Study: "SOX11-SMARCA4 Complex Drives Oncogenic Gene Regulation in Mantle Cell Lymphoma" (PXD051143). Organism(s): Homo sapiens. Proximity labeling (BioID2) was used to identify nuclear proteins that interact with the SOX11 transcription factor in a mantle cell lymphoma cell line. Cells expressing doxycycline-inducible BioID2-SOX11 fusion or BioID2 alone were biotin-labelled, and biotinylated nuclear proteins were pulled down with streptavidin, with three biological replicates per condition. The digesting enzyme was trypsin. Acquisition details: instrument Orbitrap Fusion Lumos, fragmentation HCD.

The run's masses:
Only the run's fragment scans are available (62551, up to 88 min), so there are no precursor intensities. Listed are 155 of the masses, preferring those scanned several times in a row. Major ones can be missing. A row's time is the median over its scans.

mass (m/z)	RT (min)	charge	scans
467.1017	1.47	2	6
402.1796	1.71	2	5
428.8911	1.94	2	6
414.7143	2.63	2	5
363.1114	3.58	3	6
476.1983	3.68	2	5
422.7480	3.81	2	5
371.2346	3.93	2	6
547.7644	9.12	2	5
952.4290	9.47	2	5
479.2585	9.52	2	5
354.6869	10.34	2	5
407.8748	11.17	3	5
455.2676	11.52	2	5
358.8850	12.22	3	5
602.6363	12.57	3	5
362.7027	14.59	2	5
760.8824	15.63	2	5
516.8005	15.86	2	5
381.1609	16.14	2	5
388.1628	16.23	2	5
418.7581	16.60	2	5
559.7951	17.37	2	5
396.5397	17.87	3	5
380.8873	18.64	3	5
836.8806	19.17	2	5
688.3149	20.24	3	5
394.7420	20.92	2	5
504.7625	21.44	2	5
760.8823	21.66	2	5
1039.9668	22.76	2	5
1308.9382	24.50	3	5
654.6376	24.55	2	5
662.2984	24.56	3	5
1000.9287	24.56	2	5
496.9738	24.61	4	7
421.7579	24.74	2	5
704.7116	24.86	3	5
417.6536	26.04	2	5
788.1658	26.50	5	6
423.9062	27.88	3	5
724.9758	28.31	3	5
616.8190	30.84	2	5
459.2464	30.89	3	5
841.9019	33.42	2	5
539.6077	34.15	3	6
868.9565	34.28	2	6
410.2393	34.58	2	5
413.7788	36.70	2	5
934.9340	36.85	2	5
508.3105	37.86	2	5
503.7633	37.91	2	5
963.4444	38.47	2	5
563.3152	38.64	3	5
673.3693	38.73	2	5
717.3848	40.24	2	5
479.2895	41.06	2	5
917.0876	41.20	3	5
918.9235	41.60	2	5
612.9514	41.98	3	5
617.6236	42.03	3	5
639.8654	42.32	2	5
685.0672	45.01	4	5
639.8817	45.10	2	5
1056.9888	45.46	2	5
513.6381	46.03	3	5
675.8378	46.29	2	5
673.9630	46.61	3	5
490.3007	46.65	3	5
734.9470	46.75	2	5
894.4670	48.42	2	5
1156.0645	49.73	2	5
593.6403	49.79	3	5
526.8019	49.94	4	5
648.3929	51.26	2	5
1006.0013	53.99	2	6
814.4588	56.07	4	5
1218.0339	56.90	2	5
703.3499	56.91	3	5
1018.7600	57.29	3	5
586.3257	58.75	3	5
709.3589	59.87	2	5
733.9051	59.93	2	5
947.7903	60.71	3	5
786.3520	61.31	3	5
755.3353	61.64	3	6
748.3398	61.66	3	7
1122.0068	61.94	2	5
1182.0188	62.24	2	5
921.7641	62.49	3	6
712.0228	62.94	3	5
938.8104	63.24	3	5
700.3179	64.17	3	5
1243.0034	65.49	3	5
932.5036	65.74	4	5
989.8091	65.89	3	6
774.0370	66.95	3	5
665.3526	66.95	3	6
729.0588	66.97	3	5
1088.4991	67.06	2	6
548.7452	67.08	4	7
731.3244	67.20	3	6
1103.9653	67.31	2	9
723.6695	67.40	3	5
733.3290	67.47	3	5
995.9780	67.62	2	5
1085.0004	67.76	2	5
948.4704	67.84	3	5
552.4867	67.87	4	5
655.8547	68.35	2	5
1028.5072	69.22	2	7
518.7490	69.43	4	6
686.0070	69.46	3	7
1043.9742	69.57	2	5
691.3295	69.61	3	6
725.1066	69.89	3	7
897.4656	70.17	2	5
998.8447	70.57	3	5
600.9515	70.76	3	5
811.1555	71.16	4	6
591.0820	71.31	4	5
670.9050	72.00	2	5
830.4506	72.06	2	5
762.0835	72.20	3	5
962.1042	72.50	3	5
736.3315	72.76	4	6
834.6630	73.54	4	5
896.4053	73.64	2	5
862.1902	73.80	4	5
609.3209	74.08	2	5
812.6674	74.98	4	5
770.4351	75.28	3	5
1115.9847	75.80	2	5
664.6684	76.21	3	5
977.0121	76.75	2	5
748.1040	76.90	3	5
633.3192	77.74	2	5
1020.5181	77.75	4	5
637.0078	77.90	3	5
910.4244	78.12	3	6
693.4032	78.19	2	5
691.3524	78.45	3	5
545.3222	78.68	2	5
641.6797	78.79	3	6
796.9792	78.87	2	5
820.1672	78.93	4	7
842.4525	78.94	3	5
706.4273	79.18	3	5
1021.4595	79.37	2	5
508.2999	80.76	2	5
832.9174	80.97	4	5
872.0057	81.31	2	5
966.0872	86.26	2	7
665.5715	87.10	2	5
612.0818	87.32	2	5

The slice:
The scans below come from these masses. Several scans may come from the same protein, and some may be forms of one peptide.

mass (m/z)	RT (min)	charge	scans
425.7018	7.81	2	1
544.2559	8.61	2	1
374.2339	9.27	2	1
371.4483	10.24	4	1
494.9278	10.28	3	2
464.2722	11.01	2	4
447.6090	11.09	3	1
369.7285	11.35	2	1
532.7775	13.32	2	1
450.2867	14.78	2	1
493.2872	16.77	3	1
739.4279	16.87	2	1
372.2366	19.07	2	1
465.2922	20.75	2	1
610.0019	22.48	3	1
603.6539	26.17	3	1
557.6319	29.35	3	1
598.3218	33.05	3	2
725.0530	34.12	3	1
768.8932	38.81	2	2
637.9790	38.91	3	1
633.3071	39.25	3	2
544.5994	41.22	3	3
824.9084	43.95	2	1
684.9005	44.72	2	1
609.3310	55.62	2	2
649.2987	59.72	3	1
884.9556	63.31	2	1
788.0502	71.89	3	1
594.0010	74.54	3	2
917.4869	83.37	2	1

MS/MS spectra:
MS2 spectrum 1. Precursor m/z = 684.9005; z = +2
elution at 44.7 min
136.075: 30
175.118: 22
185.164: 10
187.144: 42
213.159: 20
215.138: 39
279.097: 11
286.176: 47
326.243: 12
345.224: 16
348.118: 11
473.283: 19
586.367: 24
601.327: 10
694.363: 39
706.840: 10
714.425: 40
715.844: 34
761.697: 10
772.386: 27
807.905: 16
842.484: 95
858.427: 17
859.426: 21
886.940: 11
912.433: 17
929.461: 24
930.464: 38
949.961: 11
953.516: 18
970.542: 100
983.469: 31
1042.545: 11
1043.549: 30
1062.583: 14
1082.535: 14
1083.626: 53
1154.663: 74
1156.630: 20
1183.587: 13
Interpretation: TLALQQQLQAVR
Match probability: 0.99
Protein: SWI/SNF-related matrix-associated actin-dependent regulator of chromatin subfamily E member 1-related (HMG20B, Q9P0W2)
Peaks accounted for:
y1: 175.118
a2: 187.144
b2: 215.138
b3: 286.176
y3: 345.224
y4: 473.283
y5: 586.367
y6: 714.425
y7: 842.484
y8-NH3: 953.516
y8: 970.542
y9: 1083.626
y10: 1154.663

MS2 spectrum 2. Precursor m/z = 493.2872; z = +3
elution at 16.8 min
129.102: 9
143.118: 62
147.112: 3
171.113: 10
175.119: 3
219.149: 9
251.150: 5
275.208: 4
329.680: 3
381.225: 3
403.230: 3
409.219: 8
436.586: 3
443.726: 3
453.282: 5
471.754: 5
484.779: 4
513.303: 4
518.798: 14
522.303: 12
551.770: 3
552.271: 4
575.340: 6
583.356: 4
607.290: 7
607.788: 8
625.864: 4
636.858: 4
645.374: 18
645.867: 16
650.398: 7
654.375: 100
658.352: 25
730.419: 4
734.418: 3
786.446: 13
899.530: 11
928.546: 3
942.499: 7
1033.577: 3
Interpretation: GIGTLHLKPTANQK
Match probability: 0.99
Protein: Nuclear pore complex protein Nup50 (NUP50, Q9UKX7)
Peaks accounted for:
y1-H2O: 129.102
a2: 143.118
y1: 147.112
b2: 171.113
internal LH: 251.150
y6²⁺: 329.680
internal GTLH: 409.219
y12³⁺: 436.586
y9²⁺: 518.798
y10²⁺: 575.340
y11²⁺: 625.864
y12-H2O²⁺: 645.374
y12-NH3²⁺: 645.867
y12²⁺: 654.375
y6: 658.352
y7: 786.446
y8: 899.530

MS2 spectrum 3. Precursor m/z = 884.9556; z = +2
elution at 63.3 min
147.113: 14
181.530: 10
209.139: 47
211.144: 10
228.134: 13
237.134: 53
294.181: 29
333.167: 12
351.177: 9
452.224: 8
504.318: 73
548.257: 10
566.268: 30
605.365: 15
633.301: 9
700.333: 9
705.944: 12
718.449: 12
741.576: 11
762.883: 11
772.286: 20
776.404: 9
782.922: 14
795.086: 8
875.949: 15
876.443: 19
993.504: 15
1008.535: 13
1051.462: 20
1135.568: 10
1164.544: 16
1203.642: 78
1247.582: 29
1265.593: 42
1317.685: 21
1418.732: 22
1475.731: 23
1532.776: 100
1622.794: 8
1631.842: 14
Interpretation: HVNTNPLC[Carbamidomethyl]DLTPIFK
Match probability: 0.99
Protein: Nuclear pore complex protein Nup50 (NUP50, Q9UKX7)
Peaks accounted for:
y1: 147.113
a2: 209.139
internal PL: 211.144
b2: 237.134
y2: 294.181
b3-H2O: 333.167
b3: 351.177
b4: 452.224
y4: 504.318
b5-H2O: 548.257
b5: 566.268
y5: 605.365
b11²⁺: 633.301
internal PLC[Carbamidomethyl]DLT: 700.333
y6: 718.449
b7: 776.404
precursor-H2O²⁺: 875.949
precursor-NH3²⁺: 876.443
y8: 993.504
b9: 1051.462
b10: 1164.544
y10: 1203.642
b11-H2O: 1247.582
b11: 1265.593
y11: 1317.685
y12: 1418.732
b13: 1475.731
y13: 1532.776
b14: 1622.794
y14: 1631.842

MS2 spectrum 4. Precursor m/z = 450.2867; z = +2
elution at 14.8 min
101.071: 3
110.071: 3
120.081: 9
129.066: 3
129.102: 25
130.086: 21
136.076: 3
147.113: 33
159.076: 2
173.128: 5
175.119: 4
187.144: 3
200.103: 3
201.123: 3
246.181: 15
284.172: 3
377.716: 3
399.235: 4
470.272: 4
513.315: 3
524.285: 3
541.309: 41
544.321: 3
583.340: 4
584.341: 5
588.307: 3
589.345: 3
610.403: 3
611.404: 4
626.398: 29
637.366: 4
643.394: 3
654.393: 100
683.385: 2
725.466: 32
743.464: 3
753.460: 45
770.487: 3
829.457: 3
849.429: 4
Interpretation: RLEAALVK
Match probability: 0.99
Protein: Serine/arginine repetitive matrix protein 2 (SRRM2, Q9UQ35)
Peaks accounted for:
y1-H2O: 129.102
y1-NH3: 130.086
y1: 147.113
y2: 246.181
b3: 399.235
b4: 470.272
a5: 513.315
b5-NH3: 524.285
b5: 541.309
a6: 626.398
b6-NH3: 637.366
b6: 654.393
a7: 725.466
y7: 743.464
b7: 753.460

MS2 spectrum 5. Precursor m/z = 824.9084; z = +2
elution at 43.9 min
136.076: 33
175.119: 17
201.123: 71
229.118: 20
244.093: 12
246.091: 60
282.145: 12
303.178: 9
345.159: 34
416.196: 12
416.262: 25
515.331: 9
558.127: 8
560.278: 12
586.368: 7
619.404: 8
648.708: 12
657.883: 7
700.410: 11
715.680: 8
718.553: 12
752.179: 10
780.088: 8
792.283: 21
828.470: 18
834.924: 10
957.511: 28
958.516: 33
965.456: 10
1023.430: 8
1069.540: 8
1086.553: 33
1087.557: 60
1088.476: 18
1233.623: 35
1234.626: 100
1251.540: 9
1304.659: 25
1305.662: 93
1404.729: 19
Interpretation: MNVAFEEQNAVLQR
Match probability: 0.99
Protein: SWI/SNF-related matrix-associated actin-dependent regulator of chromatin subfamily E member 1-related (HMG20B, Q9P0W2)
Peaks accounted for:
y1: 175.119
b2: 246.091
y2: 303.178
b3: 345.159
b4: 416.196
y3: 416.262
y4: 515.331
y5: 586.368
y6: 700.410
y7: 828.470
y8: 957.511
y8+i: 958.516
y9: 1086.553
y10: 1233.623
y11: 1304.659

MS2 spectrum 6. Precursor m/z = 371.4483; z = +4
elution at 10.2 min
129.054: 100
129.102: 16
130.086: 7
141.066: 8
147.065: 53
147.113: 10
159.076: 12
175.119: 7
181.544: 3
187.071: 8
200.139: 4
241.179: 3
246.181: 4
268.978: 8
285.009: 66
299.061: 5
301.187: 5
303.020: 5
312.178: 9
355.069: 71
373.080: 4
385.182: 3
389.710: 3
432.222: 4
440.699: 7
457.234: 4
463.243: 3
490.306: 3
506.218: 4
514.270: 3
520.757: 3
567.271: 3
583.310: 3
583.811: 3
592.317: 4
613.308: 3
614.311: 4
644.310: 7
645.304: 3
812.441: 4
Interpretation: LGEENKGHQMLVK
Match probability: 0.90
Protein: Calcium homeostasis endoplasmic reticulum protein (CHERP, Q8IWX8)
Peaks accounted for:
y1-H2O: 129.102
y1-NH3: 130.086
y1: 147.113
y2: 246.181
y12³⁺: 457.234
y4: 490.306
y10-H2O²⁺: 583.310
y10-H2O²⁺+i: 583.811
y10²⁺: 592.317
y7: 812.441

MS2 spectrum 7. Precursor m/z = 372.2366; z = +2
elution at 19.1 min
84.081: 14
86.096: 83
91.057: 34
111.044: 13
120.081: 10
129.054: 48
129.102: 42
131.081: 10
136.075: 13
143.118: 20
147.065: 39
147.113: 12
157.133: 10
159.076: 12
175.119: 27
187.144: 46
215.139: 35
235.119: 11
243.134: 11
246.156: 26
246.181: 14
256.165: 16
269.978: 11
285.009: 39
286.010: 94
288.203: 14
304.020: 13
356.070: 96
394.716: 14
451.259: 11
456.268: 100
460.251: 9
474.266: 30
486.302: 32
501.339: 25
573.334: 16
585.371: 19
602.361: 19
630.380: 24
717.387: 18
Compared with scan 4, the neutral mass is about 156.10 Da lighter. Recurring here: that scan's y1 and y2. Shifted by that mass: scan 4's b3 to 243.134 (b2 here).
Interpretation: LEAALVK
Match probability: 0.95
Protein: Serine/arginine repetitive matrix protein 2 (SRRM2, Q9UQ35)
Peaks accounted for:
immonium K-NH3: 84.081
immonium L/I: 86.096
y1-H2O: 129.102
y1: 147.113
a2: 215.139
b2: 243.134
y2: 246.181
y5: 501.339
y6: 630.380

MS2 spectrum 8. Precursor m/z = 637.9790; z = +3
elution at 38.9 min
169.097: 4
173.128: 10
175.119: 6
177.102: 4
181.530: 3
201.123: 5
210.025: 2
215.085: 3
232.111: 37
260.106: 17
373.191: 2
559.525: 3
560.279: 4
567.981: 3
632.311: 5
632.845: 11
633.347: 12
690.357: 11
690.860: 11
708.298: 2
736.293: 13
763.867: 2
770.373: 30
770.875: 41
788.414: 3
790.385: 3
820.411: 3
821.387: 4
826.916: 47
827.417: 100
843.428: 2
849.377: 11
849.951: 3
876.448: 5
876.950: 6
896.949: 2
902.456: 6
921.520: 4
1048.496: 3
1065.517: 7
Interpretation: C[Carbamidomethyl]VIC[Carbamidomethyl]DSYVRPC[Propionamide]TLVR
Match probability: 0.35
Protein: PHD finger-like domain-containing protein 5A (PHF5A, Q7RTV0), if the peptide is right
Peaks accounted for:
y1: 175.119
a2: 232.111
b2: 260.106
b3: 373.191
y10²⁺: 632.845
y10²⁺+i: 633.347
y11²⁺: 690.357
y11²⁺+i: 690.860
y12²⁺: 770.373
y12²⁺+i: 770.875
y13²⁺: 826.916
y14²⁺: 876.448
y14²⁺+i: 876.950

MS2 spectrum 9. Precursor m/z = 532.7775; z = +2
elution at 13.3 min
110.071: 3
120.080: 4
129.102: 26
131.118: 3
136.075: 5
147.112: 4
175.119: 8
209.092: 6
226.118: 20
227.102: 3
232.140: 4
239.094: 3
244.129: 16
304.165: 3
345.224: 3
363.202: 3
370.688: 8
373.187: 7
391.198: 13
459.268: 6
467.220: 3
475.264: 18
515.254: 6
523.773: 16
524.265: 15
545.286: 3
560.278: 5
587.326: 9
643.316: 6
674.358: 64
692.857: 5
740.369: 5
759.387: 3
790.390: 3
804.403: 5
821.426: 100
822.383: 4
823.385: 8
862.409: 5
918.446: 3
Interpretation: DKFSQNIGR
Match probability: 0.99
Protein: MRG/MORF4L-binding protein (MRGBP, Q9NV56)
Peaks accounted for:
immonium F: 120.080
y1: 175.119
b2-H2O: 226.118
b2-NH3: 227.102
y2: 232.140
b2: 244.129
y3: 345.224
a3: 363.202
b3-H2O: 373.187
b3: 391.198
y4: 459.268
y8²⁺: 475.264
precursor-H2O²⁺: 523.773
precursor-NH3²⁺: 524.265
y5: 587.326
y6: 674.358
y7-NH3: 804.403
y7: 821.426

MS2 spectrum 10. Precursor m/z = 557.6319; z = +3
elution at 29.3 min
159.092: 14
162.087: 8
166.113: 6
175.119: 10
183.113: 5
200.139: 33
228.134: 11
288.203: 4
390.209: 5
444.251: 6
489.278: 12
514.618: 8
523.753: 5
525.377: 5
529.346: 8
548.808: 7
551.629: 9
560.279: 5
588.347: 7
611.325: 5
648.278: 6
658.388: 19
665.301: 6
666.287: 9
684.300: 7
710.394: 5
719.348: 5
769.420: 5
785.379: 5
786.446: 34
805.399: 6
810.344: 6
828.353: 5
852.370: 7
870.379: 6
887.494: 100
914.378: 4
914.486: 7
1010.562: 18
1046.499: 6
Interpretation: ERLEQELALEERR
Match probability: 0.90
Protein: SWI/SNF-related matrix-associated actin-dependent regulator of chromatin subfamily E member 1-related (HMG20B, Q9P0W2)
Peaks accounted for:
y2²⁺: 166.113
y1: 175.119
y12³⁺: 514.618
precursor-H2O³⁺: 551.629
b6: 785.379
Likely also present: NLTQEQLIR, 2+, precursor 557.81. Ions: b2 228.134, y2 288.203, y4 529.346, y5 658.388, y6 786.446, y7 887.494

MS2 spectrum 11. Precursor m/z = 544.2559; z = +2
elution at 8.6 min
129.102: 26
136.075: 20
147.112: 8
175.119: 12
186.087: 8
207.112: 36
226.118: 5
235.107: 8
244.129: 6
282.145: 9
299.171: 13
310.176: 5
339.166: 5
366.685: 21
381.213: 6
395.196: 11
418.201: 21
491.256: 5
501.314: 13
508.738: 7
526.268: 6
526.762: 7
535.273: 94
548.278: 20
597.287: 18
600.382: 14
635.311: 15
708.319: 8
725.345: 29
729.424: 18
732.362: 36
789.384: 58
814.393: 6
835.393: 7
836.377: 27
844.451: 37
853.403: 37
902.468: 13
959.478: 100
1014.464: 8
Interpretation: AYQQSEAYK
Match probability: 0.99
Protein: SWI/SNF-related matrix-associated actin-dependent regulator of chromatin subfamily E member 1-related (HMG20B, Q9P0W2)
Peaks accounted for:
y1-H2O: 129.102
immonium Y: 136.075
y1: 147.112
a2: 207.112
b2: 235.107
y2: 310.176
y3: 381.213
y7-H2O²⁺: 418.201
y8²⁺: 508.738
y5: 597.287
y6-NH3: 708.319
y6: 725.345
y7-H2O: 835.393
y7-NH3: 836.377
y7: 853.403
Likely also present: QGLGPSGTSGAR, 2+, precursor 544.28. Ions: y1 175.119, b2 186.087, b3 299.171, y5 491.256, y6 548.278, y7 635.311, y8 732.362, y9 789.384, y10 902.468

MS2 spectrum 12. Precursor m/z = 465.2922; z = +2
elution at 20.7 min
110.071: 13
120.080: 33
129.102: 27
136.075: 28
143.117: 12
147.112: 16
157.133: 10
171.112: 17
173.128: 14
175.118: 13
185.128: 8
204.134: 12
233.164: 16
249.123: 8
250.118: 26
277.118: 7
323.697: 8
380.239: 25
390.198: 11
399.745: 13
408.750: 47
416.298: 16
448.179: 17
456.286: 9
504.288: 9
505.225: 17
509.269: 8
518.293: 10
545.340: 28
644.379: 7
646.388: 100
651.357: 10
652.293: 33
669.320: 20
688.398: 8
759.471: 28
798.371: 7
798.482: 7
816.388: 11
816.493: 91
Interpretation: LGLTEIRK
Match probability: 0.99
Protein: U4/U6 small nuclear ribonucleoprotein Prp31 (PRPF31, Q8WWY3)
Peaks accounted for:
y1-H2O: 129.102
a2: 143.117
y1: 147.112
b2: 171.112
y5²⁺: 323.697
y6²⁺: 380.239
y7-H2O²⁺: 399.745
y7²⁺: 408.750
y3: 416.298
precursor-H2O²⁺: 456.286
y4: 545.340
y5: 646.388
y6: 759.471
y7-H2O: 798.482
y7: 816.493

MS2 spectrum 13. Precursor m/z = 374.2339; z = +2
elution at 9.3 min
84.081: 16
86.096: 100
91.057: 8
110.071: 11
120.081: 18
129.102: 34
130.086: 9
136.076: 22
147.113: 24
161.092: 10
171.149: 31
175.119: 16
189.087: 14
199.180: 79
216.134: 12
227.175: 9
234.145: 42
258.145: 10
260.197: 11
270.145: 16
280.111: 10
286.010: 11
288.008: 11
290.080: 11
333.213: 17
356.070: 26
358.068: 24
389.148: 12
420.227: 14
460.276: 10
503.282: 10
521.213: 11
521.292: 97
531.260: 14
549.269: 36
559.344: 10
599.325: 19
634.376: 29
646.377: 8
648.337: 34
Interpretation: LISTVSK
Match probability: 0.98
Protein: RRP15-like protein (RRP15, Q9Y3B9)
Peaks accounted for:
immonium K-NH3: 84.081
immonium L/I: 86.096
y1-H2O: 129.102
y1-NH3: 130.086
y1: 147.113
internal ST-CO: 161.092
internal ST: 189.087
a2: 199.180
y2-H2O: 216.134
b2: 227.175
y2: 234.145
y3: 333.213
y5-H2O: 503.282
y5: 521.292
y6: 634.376

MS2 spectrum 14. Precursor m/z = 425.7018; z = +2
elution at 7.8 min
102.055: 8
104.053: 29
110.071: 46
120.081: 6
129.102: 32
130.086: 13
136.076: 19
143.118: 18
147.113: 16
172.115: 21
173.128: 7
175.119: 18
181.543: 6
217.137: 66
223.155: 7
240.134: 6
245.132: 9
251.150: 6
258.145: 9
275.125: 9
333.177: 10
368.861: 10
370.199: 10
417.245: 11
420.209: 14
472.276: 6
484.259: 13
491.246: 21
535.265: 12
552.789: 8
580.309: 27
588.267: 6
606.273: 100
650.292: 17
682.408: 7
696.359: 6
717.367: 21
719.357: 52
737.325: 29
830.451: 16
Interpretation: MLDASGEK
Match probability: 0.99
Protein: DNA-binding protein Ikaros (IKZF1, Q13422)
Peaks accounted for:
immonium E: 102.055
immonium M: 104.053
y1-H2O: 129.102
y1-NH3: 130.086
y1: 147.113
a2: 217.137
b2: 245.132
y2-H2O: 258.145
y3: 333.177
y4: 420.209
y5: 491.246
y6-H2O: 588.267
y6: 606.273
y7: 719.357

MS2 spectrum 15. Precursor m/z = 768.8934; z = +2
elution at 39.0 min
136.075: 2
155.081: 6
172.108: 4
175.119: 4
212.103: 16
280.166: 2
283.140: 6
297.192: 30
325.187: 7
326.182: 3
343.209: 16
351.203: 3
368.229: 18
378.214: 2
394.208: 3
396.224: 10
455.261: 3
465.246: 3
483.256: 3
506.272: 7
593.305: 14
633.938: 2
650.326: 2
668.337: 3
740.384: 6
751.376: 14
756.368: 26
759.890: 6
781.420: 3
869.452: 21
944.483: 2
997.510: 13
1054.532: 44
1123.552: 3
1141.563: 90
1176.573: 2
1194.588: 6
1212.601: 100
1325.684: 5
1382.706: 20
Interpretation: GPGLASGQLYSYPAR
Match probability: 0.99
Protein: Zinc finger protein ubi-d4 (DPF2, Q92785)
Peaks accounted for:
immonium Y: 136.075
b2: 155.081
y1: 175.119
b3: 212.103
a4: 297.192
b4: 325.187
y3-NH3: 326.182
y3: 343.209
a5: 368.229
b5-H2O: 378.214
b5: 396.224
a6: 455.261
b6-H2O: 465.246
b6: 483.256
y4: 506.272
y5: 593.305
b8-H2O: 650.326
b8: 668.337
y14²⁺: 740.384
y6: 756.368
precursor-H2O²⁺: 759.890
b9: 781.420
y7: 869.452
b10: 944.483
y8: 997.510
y9: 1054.532
y10-H2O: 1123.552
y10: 1141.563
b12-H2O: 1176.573
b12: 1194.588
y11: 1212.601
y12: 1325.684
y13: 1382.706

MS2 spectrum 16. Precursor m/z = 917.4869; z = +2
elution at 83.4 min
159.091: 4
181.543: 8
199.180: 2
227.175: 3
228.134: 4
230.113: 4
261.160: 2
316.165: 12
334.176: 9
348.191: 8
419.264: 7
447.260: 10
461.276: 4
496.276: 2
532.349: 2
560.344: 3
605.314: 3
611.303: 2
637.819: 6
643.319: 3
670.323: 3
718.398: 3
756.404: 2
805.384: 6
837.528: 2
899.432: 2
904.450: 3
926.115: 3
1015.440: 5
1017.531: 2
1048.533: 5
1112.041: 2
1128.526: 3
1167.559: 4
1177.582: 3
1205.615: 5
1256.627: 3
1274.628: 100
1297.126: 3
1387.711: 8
Interpretation: VSFLIPEC[Carbamidomethyl]GILSEELK
Match probability: 0.90
Protein: Ribonuclease P protein subunit p40 (RPP40, O75818)
Peaks accounted for:
internal LI-CO: 199.180
internal LI: 227.175
internal FL: 261.160
b3-H2O: 316.165
b3: 334.176
internal SFL: 348.191
a4: 419.264
b4: 447.260
internal SFLI: 461.276
a5: 532.349
b5: 560.344
y5: 605.314
y11²⁺: 637.819
internal PEC[Carbamidomethyl]GIL: 670.323
y6: 718.398
y9: 1048.533
y10: 1177.582
y11-H2O: 1256.627
y11: 1274.628
y12: 1387.711

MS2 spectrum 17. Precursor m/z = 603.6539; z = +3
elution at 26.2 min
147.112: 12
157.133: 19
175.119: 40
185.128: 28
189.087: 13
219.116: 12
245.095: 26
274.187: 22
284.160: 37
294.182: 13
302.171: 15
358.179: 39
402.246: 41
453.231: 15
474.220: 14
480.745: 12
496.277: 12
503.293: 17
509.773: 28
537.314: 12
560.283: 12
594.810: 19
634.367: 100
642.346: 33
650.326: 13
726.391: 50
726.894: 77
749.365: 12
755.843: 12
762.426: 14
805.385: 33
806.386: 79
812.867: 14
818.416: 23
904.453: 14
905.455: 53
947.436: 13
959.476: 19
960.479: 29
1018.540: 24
Interpretation: M[Oxidation]PLPAPSLSHQPPPAPR
Match probability: 0.90
Protein: YLP motif-containing protein 1 (YLPM1, P49750)
Peaks accounted for:
y1: 175.119
b2: 245.095
b3-CH4SO: 294.182
b3: 358.179
y5: 537.314
y6: 634.367
y12²⁺: 642.346
internal PSLSHQ: 650.326
y14²⁺: 726.391
y14²⁺+i: 726.894
y7: 762.426
Likely also present: STLVGHDTFTK, 2+, precursor 603.31. Ions: y1 147.112, b2 189.087, b3 302.171, y4 496.277, y7 805.385, y8 904.453

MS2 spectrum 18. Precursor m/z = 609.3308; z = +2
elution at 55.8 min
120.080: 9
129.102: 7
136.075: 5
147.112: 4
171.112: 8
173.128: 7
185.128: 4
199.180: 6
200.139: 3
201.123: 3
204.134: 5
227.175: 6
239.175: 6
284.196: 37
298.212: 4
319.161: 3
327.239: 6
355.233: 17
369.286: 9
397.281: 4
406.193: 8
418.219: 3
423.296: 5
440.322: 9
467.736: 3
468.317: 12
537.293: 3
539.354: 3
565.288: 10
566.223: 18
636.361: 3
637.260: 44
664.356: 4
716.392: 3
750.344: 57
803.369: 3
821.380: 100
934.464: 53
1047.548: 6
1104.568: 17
Interpretation: LGLLALAC[Carbamidomethyl]SDGK
Match probability: 0.99
Protein: General transcription factor 3C polypeptide 2 (GTF3C2, Q8WUA4)
Peaks accounted for:
y1-H2O: 129.102
y1: 147.112
b2: 171.112
internal LA: 185.128
internal LL-CO: 199.180
y2: 204.134
internal LL: 227.175
b3: 284.196
internal LLA: 298.212
y3: 319.161
internal GLLA: 355.233
a4: 369.286
b4: 397.281
y4: 406.193
a5: 440.322
y9²⁺: 467.736
b5: 468.317
y5: 566.223
y6: 637.260
y7: 750.344
y8-H2O: 803.369
y8: 821.380
y9: 934.464
y10: 1047.548
y11: 1104.568

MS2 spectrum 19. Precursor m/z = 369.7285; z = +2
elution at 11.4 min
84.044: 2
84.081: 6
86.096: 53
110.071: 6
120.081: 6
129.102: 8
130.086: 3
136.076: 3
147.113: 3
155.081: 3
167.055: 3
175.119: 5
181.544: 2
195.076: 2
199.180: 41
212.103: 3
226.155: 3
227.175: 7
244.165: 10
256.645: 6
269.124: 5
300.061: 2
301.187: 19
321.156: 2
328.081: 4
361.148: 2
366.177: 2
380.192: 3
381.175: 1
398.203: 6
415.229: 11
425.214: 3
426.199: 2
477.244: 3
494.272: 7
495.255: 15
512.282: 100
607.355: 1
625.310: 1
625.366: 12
Interpretation: ILPNGPK
Match probability: 0.99
Protein: SWI/SNF-related matrix-associated actin-dependent regulator of chromatin subfamily E member 1-related (HMG20B, Q9P0W2)
Peaks accounted for:
immonium K-NH3: 84.081
immonium L/I: 86.096
y1-H2O: 129.102
y1-NH3: 130.086
y1: 147.113
internal GP: 155.081
a2: 199.180
internal PN: 212.103
y2-H2O: 226.155
b2: 227.175
y2: 244.165
y5²⁺: 256.645
internal PNG: 269.124
y3: 301.187
internal PNGP: 366.177
y4-NH3: 398.203
y4: 415.229
y5-NH3: 495.255
y5: 512.282
y6: 625.366

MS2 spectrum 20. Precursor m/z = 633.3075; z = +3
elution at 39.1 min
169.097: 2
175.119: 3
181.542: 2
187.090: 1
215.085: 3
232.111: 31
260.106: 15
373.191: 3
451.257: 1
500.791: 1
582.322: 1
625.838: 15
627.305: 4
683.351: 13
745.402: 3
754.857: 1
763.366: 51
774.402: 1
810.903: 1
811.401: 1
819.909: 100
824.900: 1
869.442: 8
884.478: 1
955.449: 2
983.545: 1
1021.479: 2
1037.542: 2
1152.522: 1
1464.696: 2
Interpretation: C[Carbamidomethyl]VIC[Carbamidomethyl]DSYVRPC[Carbamidomethyl]TLVR
Match probability: 0.99
Protein: PHD finger-like domain-containing protein 5A (PHF5A, Q7RTV0)
Peaks accounted for:
y1: 175.119
a2: 232.111
b2: 260.106
b3: 373.191
y7²⁺: 451.257
y8²⁺: 500.791
y9²⁺: 582.322
y10²⁺: 625.838
precursor-H2O³⁺: 627.305
y11²⁺: 683.351
y6: 745.402
y12-NH3²⁺: 754.857
y12²⁺: 763.366
y13-H2O²⁺: 810.903
y13-NH3²⁺: 811.401
y13²⁺: 819.909
y14²⁺: 869.442
y7-NH3: 884.478
y8-NH3: 983.545

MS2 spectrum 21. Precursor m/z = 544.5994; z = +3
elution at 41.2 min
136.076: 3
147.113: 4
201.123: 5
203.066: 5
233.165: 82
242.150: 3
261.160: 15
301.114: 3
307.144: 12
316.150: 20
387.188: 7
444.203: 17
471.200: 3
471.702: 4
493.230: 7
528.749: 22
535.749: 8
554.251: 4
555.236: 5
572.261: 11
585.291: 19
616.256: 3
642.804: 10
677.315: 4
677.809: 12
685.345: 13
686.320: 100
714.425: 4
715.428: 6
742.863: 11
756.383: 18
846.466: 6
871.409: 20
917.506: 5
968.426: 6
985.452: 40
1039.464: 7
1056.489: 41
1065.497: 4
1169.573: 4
Interpretation: FISDIANDALQHC[Carbamidomethyl]K
Match probability: 0.99
Protein: Transcription initiation factor TFIID subunit 10 (TAF10, Q12962)
Peaks accounted for:
y1: 147.113
internal IS: 201.123
internal SD: 203.066
a2: 233.165
internal LQ: 242.150
b2: 261.160
internal AND: 301.114
y2: 307.144
internal ISD: 316.150
internal SDIA: 387.188
y3: 444.203
y8²⁺: 493.230
y9²⁺: 528.749
y4-H2O: 554.251
y4-NH3: 555.236
y4: 572.261
y10²⁺: 585.291
y11²⁺: 642.804
y12-H2O²⁺: 677.315
y12-NH3²⁺: 677.809
y5: 685.345
y12²⁺: 686.320
y13²⁺: 742.863
y6: 756.383
y7: 871.409
y8-NH3: 968.426
y8: 985.452
y9-NH3: 1039.464
y9: 1056.489
y10: 1169.573

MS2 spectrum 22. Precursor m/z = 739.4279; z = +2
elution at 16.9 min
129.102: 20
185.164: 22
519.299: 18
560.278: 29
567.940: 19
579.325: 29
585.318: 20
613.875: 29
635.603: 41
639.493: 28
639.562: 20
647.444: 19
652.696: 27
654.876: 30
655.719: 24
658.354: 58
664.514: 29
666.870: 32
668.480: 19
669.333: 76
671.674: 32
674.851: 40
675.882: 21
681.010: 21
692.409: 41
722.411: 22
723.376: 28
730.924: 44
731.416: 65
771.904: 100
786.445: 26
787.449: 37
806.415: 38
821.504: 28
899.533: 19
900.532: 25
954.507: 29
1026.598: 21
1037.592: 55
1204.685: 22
The same neutral mass as scan 2, in a different charge state and at about the same time. The peaks in common include scan 2's y6, y7 and y8.
Interpretation: GIGTLHLKPTANQK
Match probability: 0.60
Protein: Nuclear pore complex protein Nup50 (NUP50, Q9UKX7), if the peptide is right
Peaks accounted for:
y1-H2O: 129.102
b6: 579.325
y6: 658.354
b7: 692.409
y7: 786.445
y8: 899.533
b9-NH3: 900.532

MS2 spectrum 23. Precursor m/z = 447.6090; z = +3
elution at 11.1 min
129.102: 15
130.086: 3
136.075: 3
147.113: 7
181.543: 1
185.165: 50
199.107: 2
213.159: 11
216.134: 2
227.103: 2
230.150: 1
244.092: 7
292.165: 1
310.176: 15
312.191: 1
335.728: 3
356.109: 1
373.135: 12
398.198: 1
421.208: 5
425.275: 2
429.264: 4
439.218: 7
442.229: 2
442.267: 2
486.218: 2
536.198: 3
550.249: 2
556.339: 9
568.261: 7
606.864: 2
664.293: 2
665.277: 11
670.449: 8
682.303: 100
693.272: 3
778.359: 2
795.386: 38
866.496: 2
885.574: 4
Interpretation: KTPESKPTILVK
Match probability: 0.90
Protein: RRP15-like protein (RRP15, Q9Y3B9)
Peaks accounted for:
y1-H2O: 129.102
y1-NH3: 130.086
y1: 147.113
b2: 230.150
b3-NH3: 310.176
y6²⁺: 335.728
b4-NH3: 439.218
y10²⁺: 556.339
y11²⁺: 606.864
y6: 670.449
y8: 885.574

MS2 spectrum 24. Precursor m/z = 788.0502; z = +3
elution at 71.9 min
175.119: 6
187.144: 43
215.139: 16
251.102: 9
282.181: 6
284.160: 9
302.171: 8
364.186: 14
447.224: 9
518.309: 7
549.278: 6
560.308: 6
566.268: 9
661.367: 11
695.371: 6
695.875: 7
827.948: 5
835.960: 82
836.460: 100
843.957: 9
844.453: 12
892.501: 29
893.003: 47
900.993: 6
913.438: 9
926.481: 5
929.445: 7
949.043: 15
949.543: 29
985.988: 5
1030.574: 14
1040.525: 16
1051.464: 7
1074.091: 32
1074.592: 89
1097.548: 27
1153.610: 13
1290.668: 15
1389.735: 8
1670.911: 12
Interpretation: HVNTNPLC[Carbamidomethyl]DLTPIFK[Carboxymethyl]DYEK
Match probability: 0.35
Protein: Nuclear pore complex protein Nup50 (NUP50, Q9UKX7), if the peptide is right
Peaks accounted for:
y8²⁺: 549.278
b5: 566.268
b9: 1051.464
y8: 1097.548

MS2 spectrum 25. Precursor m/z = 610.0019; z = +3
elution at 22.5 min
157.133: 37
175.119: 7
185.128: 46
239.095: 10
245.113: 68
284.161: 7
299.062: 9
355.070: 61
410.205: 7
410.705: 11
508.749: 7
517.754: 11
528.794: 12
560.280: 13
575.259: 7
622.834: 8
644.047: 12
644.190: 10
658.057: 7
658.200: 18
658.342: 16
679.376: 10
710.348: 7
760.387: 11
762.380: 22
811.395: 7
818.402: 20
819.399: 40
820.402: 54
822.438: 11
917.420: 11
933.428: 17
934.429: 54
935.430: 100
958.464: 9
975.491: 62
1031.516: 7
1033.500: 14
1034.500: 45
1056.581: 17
Interpretation: LAANTLSTPSGSSLQRPK
Match probability: 0.60
Protein: Biorientation of chromosomes in cell division protein 1-like 1 (BOD1L1, Q8NFC6), if the peptide is right
Peaks accounted for:
a2: 157.133
b2: 185.128
y10²⁺: 528.794
y12²⁺: 622.834
y13²⁺: 679.376
y16²⁺: 822.438
y10: 1056.581

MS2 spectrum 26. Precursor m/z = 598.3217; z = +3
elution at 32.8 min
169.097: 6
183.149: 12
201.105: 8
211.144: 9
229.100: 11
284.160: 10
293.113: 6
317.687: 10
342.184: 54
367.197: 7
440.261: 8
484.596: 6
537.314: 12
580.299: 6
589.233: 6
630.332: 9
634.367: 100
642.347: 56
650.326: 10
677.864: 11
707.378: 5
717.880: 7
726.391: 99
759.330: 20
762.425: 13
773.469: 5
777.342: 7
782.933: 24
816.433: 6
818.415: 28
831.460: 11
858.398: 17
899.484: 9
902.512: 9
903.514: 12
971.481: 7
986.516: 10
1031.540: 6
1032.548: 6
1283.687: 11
Against scan 17, this peptide measures about 16.00 Da lighter. The peaks in common include that scan's y5, y6, y7, y12²⁺ and y14²⁺. Moved by the same mass: that scan's b2 to 229.100, b3 to 342.184.
Interpretation: MPLPAPSLSHQPPPAPR
Match probability: 0.99
Protein: YLP motif-containing protein 1 (YLPM1, P49750)
Peaks accounted for:
internal PA: 169.097
internal PL-CO: 183.149
a2: 201.105
internal PL: 211.144
b2: 229.100
y6²⁺: 317.687
b3: 342.184
y4: 440.261
y14³⁺: 484.596
y5: 537.314
b11²⁺: 580.299
y6: 634.367
y12²⁺: 642.347
internal PSLSHQ: 650.326
y13²⁺: 677.864
y14-NH3²⁺: 717.880
y14²⁺: 726.391
y7: 762.425
y15²⁺: 782.933
y16²⁺: 831.460
y8: 899.484
y9: 986.516
b10: 1031.540
b10+i: 1032.548
y12: 1283.687

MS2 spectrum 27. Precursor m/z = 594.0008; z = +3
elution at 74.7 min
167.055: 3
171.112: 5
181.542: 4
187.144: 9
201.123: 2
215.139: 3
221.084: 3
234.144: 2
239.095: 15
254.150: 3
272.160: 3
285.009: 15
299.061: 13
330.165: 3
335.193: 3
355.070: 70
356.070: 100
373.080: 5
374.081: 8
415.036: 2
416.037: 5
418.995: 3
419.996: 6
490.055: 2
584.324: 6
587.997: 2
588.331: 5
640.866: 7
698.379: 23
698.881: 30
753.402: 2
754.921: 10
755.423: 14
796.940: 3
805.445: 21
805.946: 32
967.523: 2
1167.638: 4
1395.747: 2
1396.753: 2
Interpretation: GITIDISLWK[Trimethyl]FETSK
Match probability: 0.85
Protein: Elongation factor 1-alpha 1 (EEF1A1, P68104) (or a close relative)
Peaks accounted for:
b2: 171.112
y2: 234.144
b3-H2O: 254.150
b3: 272.160
internal TID: 330.165
y3: 335.193
y9²⁺: 584.324
precursor-H2O³⁺: 587.997
y10²⁺: 640.866
y11²⁺: 698.379
y11²⁺+i: 698.881
y12²⁺: 754.921
y12²⁺+i: 755.423
y13²⁺: 805.445
y13²⁺+i: 805.946
y7: 967.523
y9: 1167.638
y11: 1395.747
y11+i: 1396.753

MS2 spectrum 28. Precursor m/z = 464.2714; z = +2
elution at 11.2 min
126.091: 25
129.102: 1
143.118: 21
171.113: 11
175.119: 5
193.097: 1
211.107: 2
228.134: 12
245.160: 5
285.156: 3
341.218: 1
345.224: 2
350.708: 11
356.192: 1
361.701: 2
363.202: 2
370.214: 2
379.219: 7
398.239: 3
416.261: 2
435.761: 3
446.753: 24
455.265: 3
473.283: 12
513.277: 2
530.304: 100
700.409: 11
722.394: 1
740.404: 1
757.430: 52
Interpretation: NVALGNAIR
Match probability: 0.60
Peaks accounted for:
y1: 175.119
b3: 285.156
internal VALG: 341.218
internal ALGN: 356.192
b4: 398.239
b5: 455.265
y4: 473.283
y5-NH3: 513.277
y5: 530.304

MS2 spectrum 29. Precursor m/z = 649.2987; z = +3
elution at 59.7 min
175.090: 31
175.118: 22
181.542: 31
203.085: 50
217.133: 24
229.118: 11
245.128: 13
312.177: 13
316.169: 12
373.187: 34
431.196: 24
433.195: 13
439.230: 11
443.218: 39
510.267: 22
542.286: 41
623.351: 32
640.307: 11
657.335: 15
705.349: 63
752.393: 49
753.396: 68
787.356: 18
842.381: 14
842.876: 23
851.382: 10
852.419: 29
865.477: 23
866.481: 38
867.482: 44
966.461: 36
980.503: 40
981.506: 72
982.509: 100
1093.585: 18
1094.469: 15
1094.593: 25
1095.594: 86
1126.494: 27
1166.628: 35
Interpretation: unidentified
Part of the spectrum fits: MALDIEIATYR, 2+, precursor 648.34. Ions: y1 175.118, b2 203.085, b3 316.169, b4 431.196, y3 439.230, y4 510.267, y5 623.351, y6 752.393, y7 865.477, y8 980.503, y9 1093.585

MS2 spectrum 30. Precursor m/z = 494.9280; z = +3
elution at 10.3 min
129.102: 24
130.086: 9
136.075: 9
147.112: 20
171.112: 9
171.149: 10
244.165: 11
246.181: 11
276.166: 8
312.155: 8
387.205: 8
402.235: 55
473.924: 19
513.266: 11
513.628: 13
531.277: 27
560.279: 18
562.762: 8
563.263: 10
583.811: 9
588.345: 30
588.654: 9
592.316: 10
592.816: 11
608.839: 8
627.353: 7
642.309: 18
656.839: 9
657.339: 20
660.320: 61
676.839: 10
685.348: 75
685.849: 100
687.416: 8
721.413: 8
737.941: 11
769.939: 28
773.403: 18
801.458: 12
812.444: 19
Same neutral mass as scan 6, in a different charge state and at about the same time. The peaks in common include that scan's y1, y2, y7 and y10²⁺.
Interpretation: LGEENKGHQMLVK
Match probability: 0.99
Protein: Calcium homeostasis endoplasmic reticulum protein (CHERP, Q8IWX8)
Peaks accounted for:
y1-H2O: 129.102
y1-NH3: 130.086
y1: 147.112
b2: 171.112
y2: 246.181
b10²⁺: 562.762
b10²⁺+i: 563.263
y10²⁺: 592.316
y10²⁺+i: 592.816
y11²⁺: 656.839
b12-NH3²⁺: 660.320
y12-NH3²⁺: 676.839
y12²⁺: 685.348
y12²⁺+i: 685.849
y7: 812.444

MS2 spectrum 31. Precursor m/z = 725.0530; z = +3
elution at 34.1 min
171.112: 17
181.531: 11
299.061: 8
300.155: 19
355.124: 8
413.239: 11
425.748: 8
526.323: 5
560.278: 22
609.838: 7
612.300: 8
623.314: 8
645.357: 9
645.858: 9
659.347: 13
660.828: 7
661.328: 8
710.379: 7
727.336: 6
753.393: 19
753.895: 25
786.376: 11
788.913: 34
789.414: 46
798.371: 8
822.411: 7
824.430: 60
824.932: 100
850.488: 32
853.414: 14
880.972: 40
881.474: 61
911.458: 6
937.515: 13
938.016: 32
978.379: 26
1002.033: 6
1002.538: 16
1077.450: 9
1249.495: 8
Interpretation: unidentified

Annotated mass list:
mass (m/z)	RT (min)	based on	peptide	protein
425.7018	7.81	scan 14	MLDASGEK	IKZF1
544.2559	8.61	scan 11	AYQQSEAYK	HMG20B
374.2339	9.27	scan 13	LISTVSK	RRP15
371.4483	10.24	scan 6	LGEENKGHQMLVK	CHERP
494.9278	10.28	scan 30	LGEENKGHQMLVK	CHERP
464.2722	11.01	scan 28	NVALGNAIR (uncertain)	-
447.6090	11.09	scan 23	KTPESKPTILVK	RRP15
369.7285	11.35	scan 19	ILPNGPK	HMG20B
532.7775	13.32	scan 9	DKFSQNIGR	MRGBP
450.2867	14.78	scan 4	RLEAALVK	SRRM2
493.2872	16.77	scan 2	GIGTLHLKPTANQK	NUP50
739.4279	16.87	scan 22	GIGTLHLKPTANQK (uncertain)	NUP50, if the peptide is right
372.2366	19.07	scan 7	LEAALVK	SRRM2
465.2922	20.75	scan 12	LGLTEIRK	PRPF31
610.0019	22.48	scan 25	LAANTLSTPSGSSLQRPK (uncertain)	BOD1L1, if the peptide is right
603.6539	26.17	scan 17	M[Oxidation]PLPAPSLSHQPPPAPR	YLPM1
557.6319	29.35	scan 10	ERLEQELALEERR	HMG20B
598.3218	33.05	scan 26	MPLPAPSLSHQPPPAPR	YLPM1
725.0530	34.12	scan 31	unlabelled	-
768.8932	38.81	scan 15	GPGLASGQLYSYPAR	DPF2
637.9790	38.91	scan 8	C[Carbamidomethyl]VIC[Carbamidomethyl]DSYVRPC[Propionamide]TLVR (only a guess)	PHF5A, if the peptide is right
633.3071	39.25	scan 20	C[Carbamidomethyl]VIC[Carbamidomethyl]DSYVRPC[Carbamidomethyl]TLVR	PHF5A
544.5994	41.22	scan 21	FISDIANDALQHC[Carbamidomethyl]K	TAF10
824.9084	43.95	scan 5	MNVAFEEQNAVLQR	HMG20B
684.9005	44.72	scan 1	TLALQQQLQAVR	HMG20B
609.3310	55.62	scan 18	LGLLALAC[Carbamidomethyl]SDGK	GTF3C2
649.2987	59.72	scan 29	unlabelled	-
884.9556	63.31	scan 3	HVNTNPLC[Carbamidomethyl]DLTPIFK	NUP50
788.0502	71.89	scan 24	HVNTNPLC[Carbamidomethyl]DLTPIFK[Carboxymethyl]DYEK (only a guess)	NUP50, if the peptide is right
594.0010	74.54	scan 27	GITIDISLWK[Trimethyl]FETSK	EEF1A1 (or a close relative)
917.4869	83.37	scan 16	VSFLIPEC[Carbamidomethyl]GILSEELK	RPP40

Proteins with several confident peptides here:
- Scans 1, 5, 10, 11 and 19: 5 peptides of SWI/SNF-related matrix-associated actin-dependent regulator of chromatin subfamily E member 1-related (HMG20B, Q9P0W2). These scans cover residues 65-71, 136-144, 209-222 and 232-256 of its 317 residues.
- Scans 2 and 3: 2 peptides of Nuclear pore complex protein Nup50 (NUP50, Q9UKX7). These scans cover residues 174-188 and 377-390 of its 468 residues. Scans 22 and 24 may belong here too.
- Scans 4 and 7: 2 peptides of Serine/arginine repetitive matrix protein 2 (SRRM2, Q9UQ35). These scans cover residues 44-51 of its 2752 residues.
- Scans 13 and 23: 2 peptides of RRP15-like protein (RRP15, Q9Y3B9). These scans cover residues 103-114 and 201-207 of its 282 residues.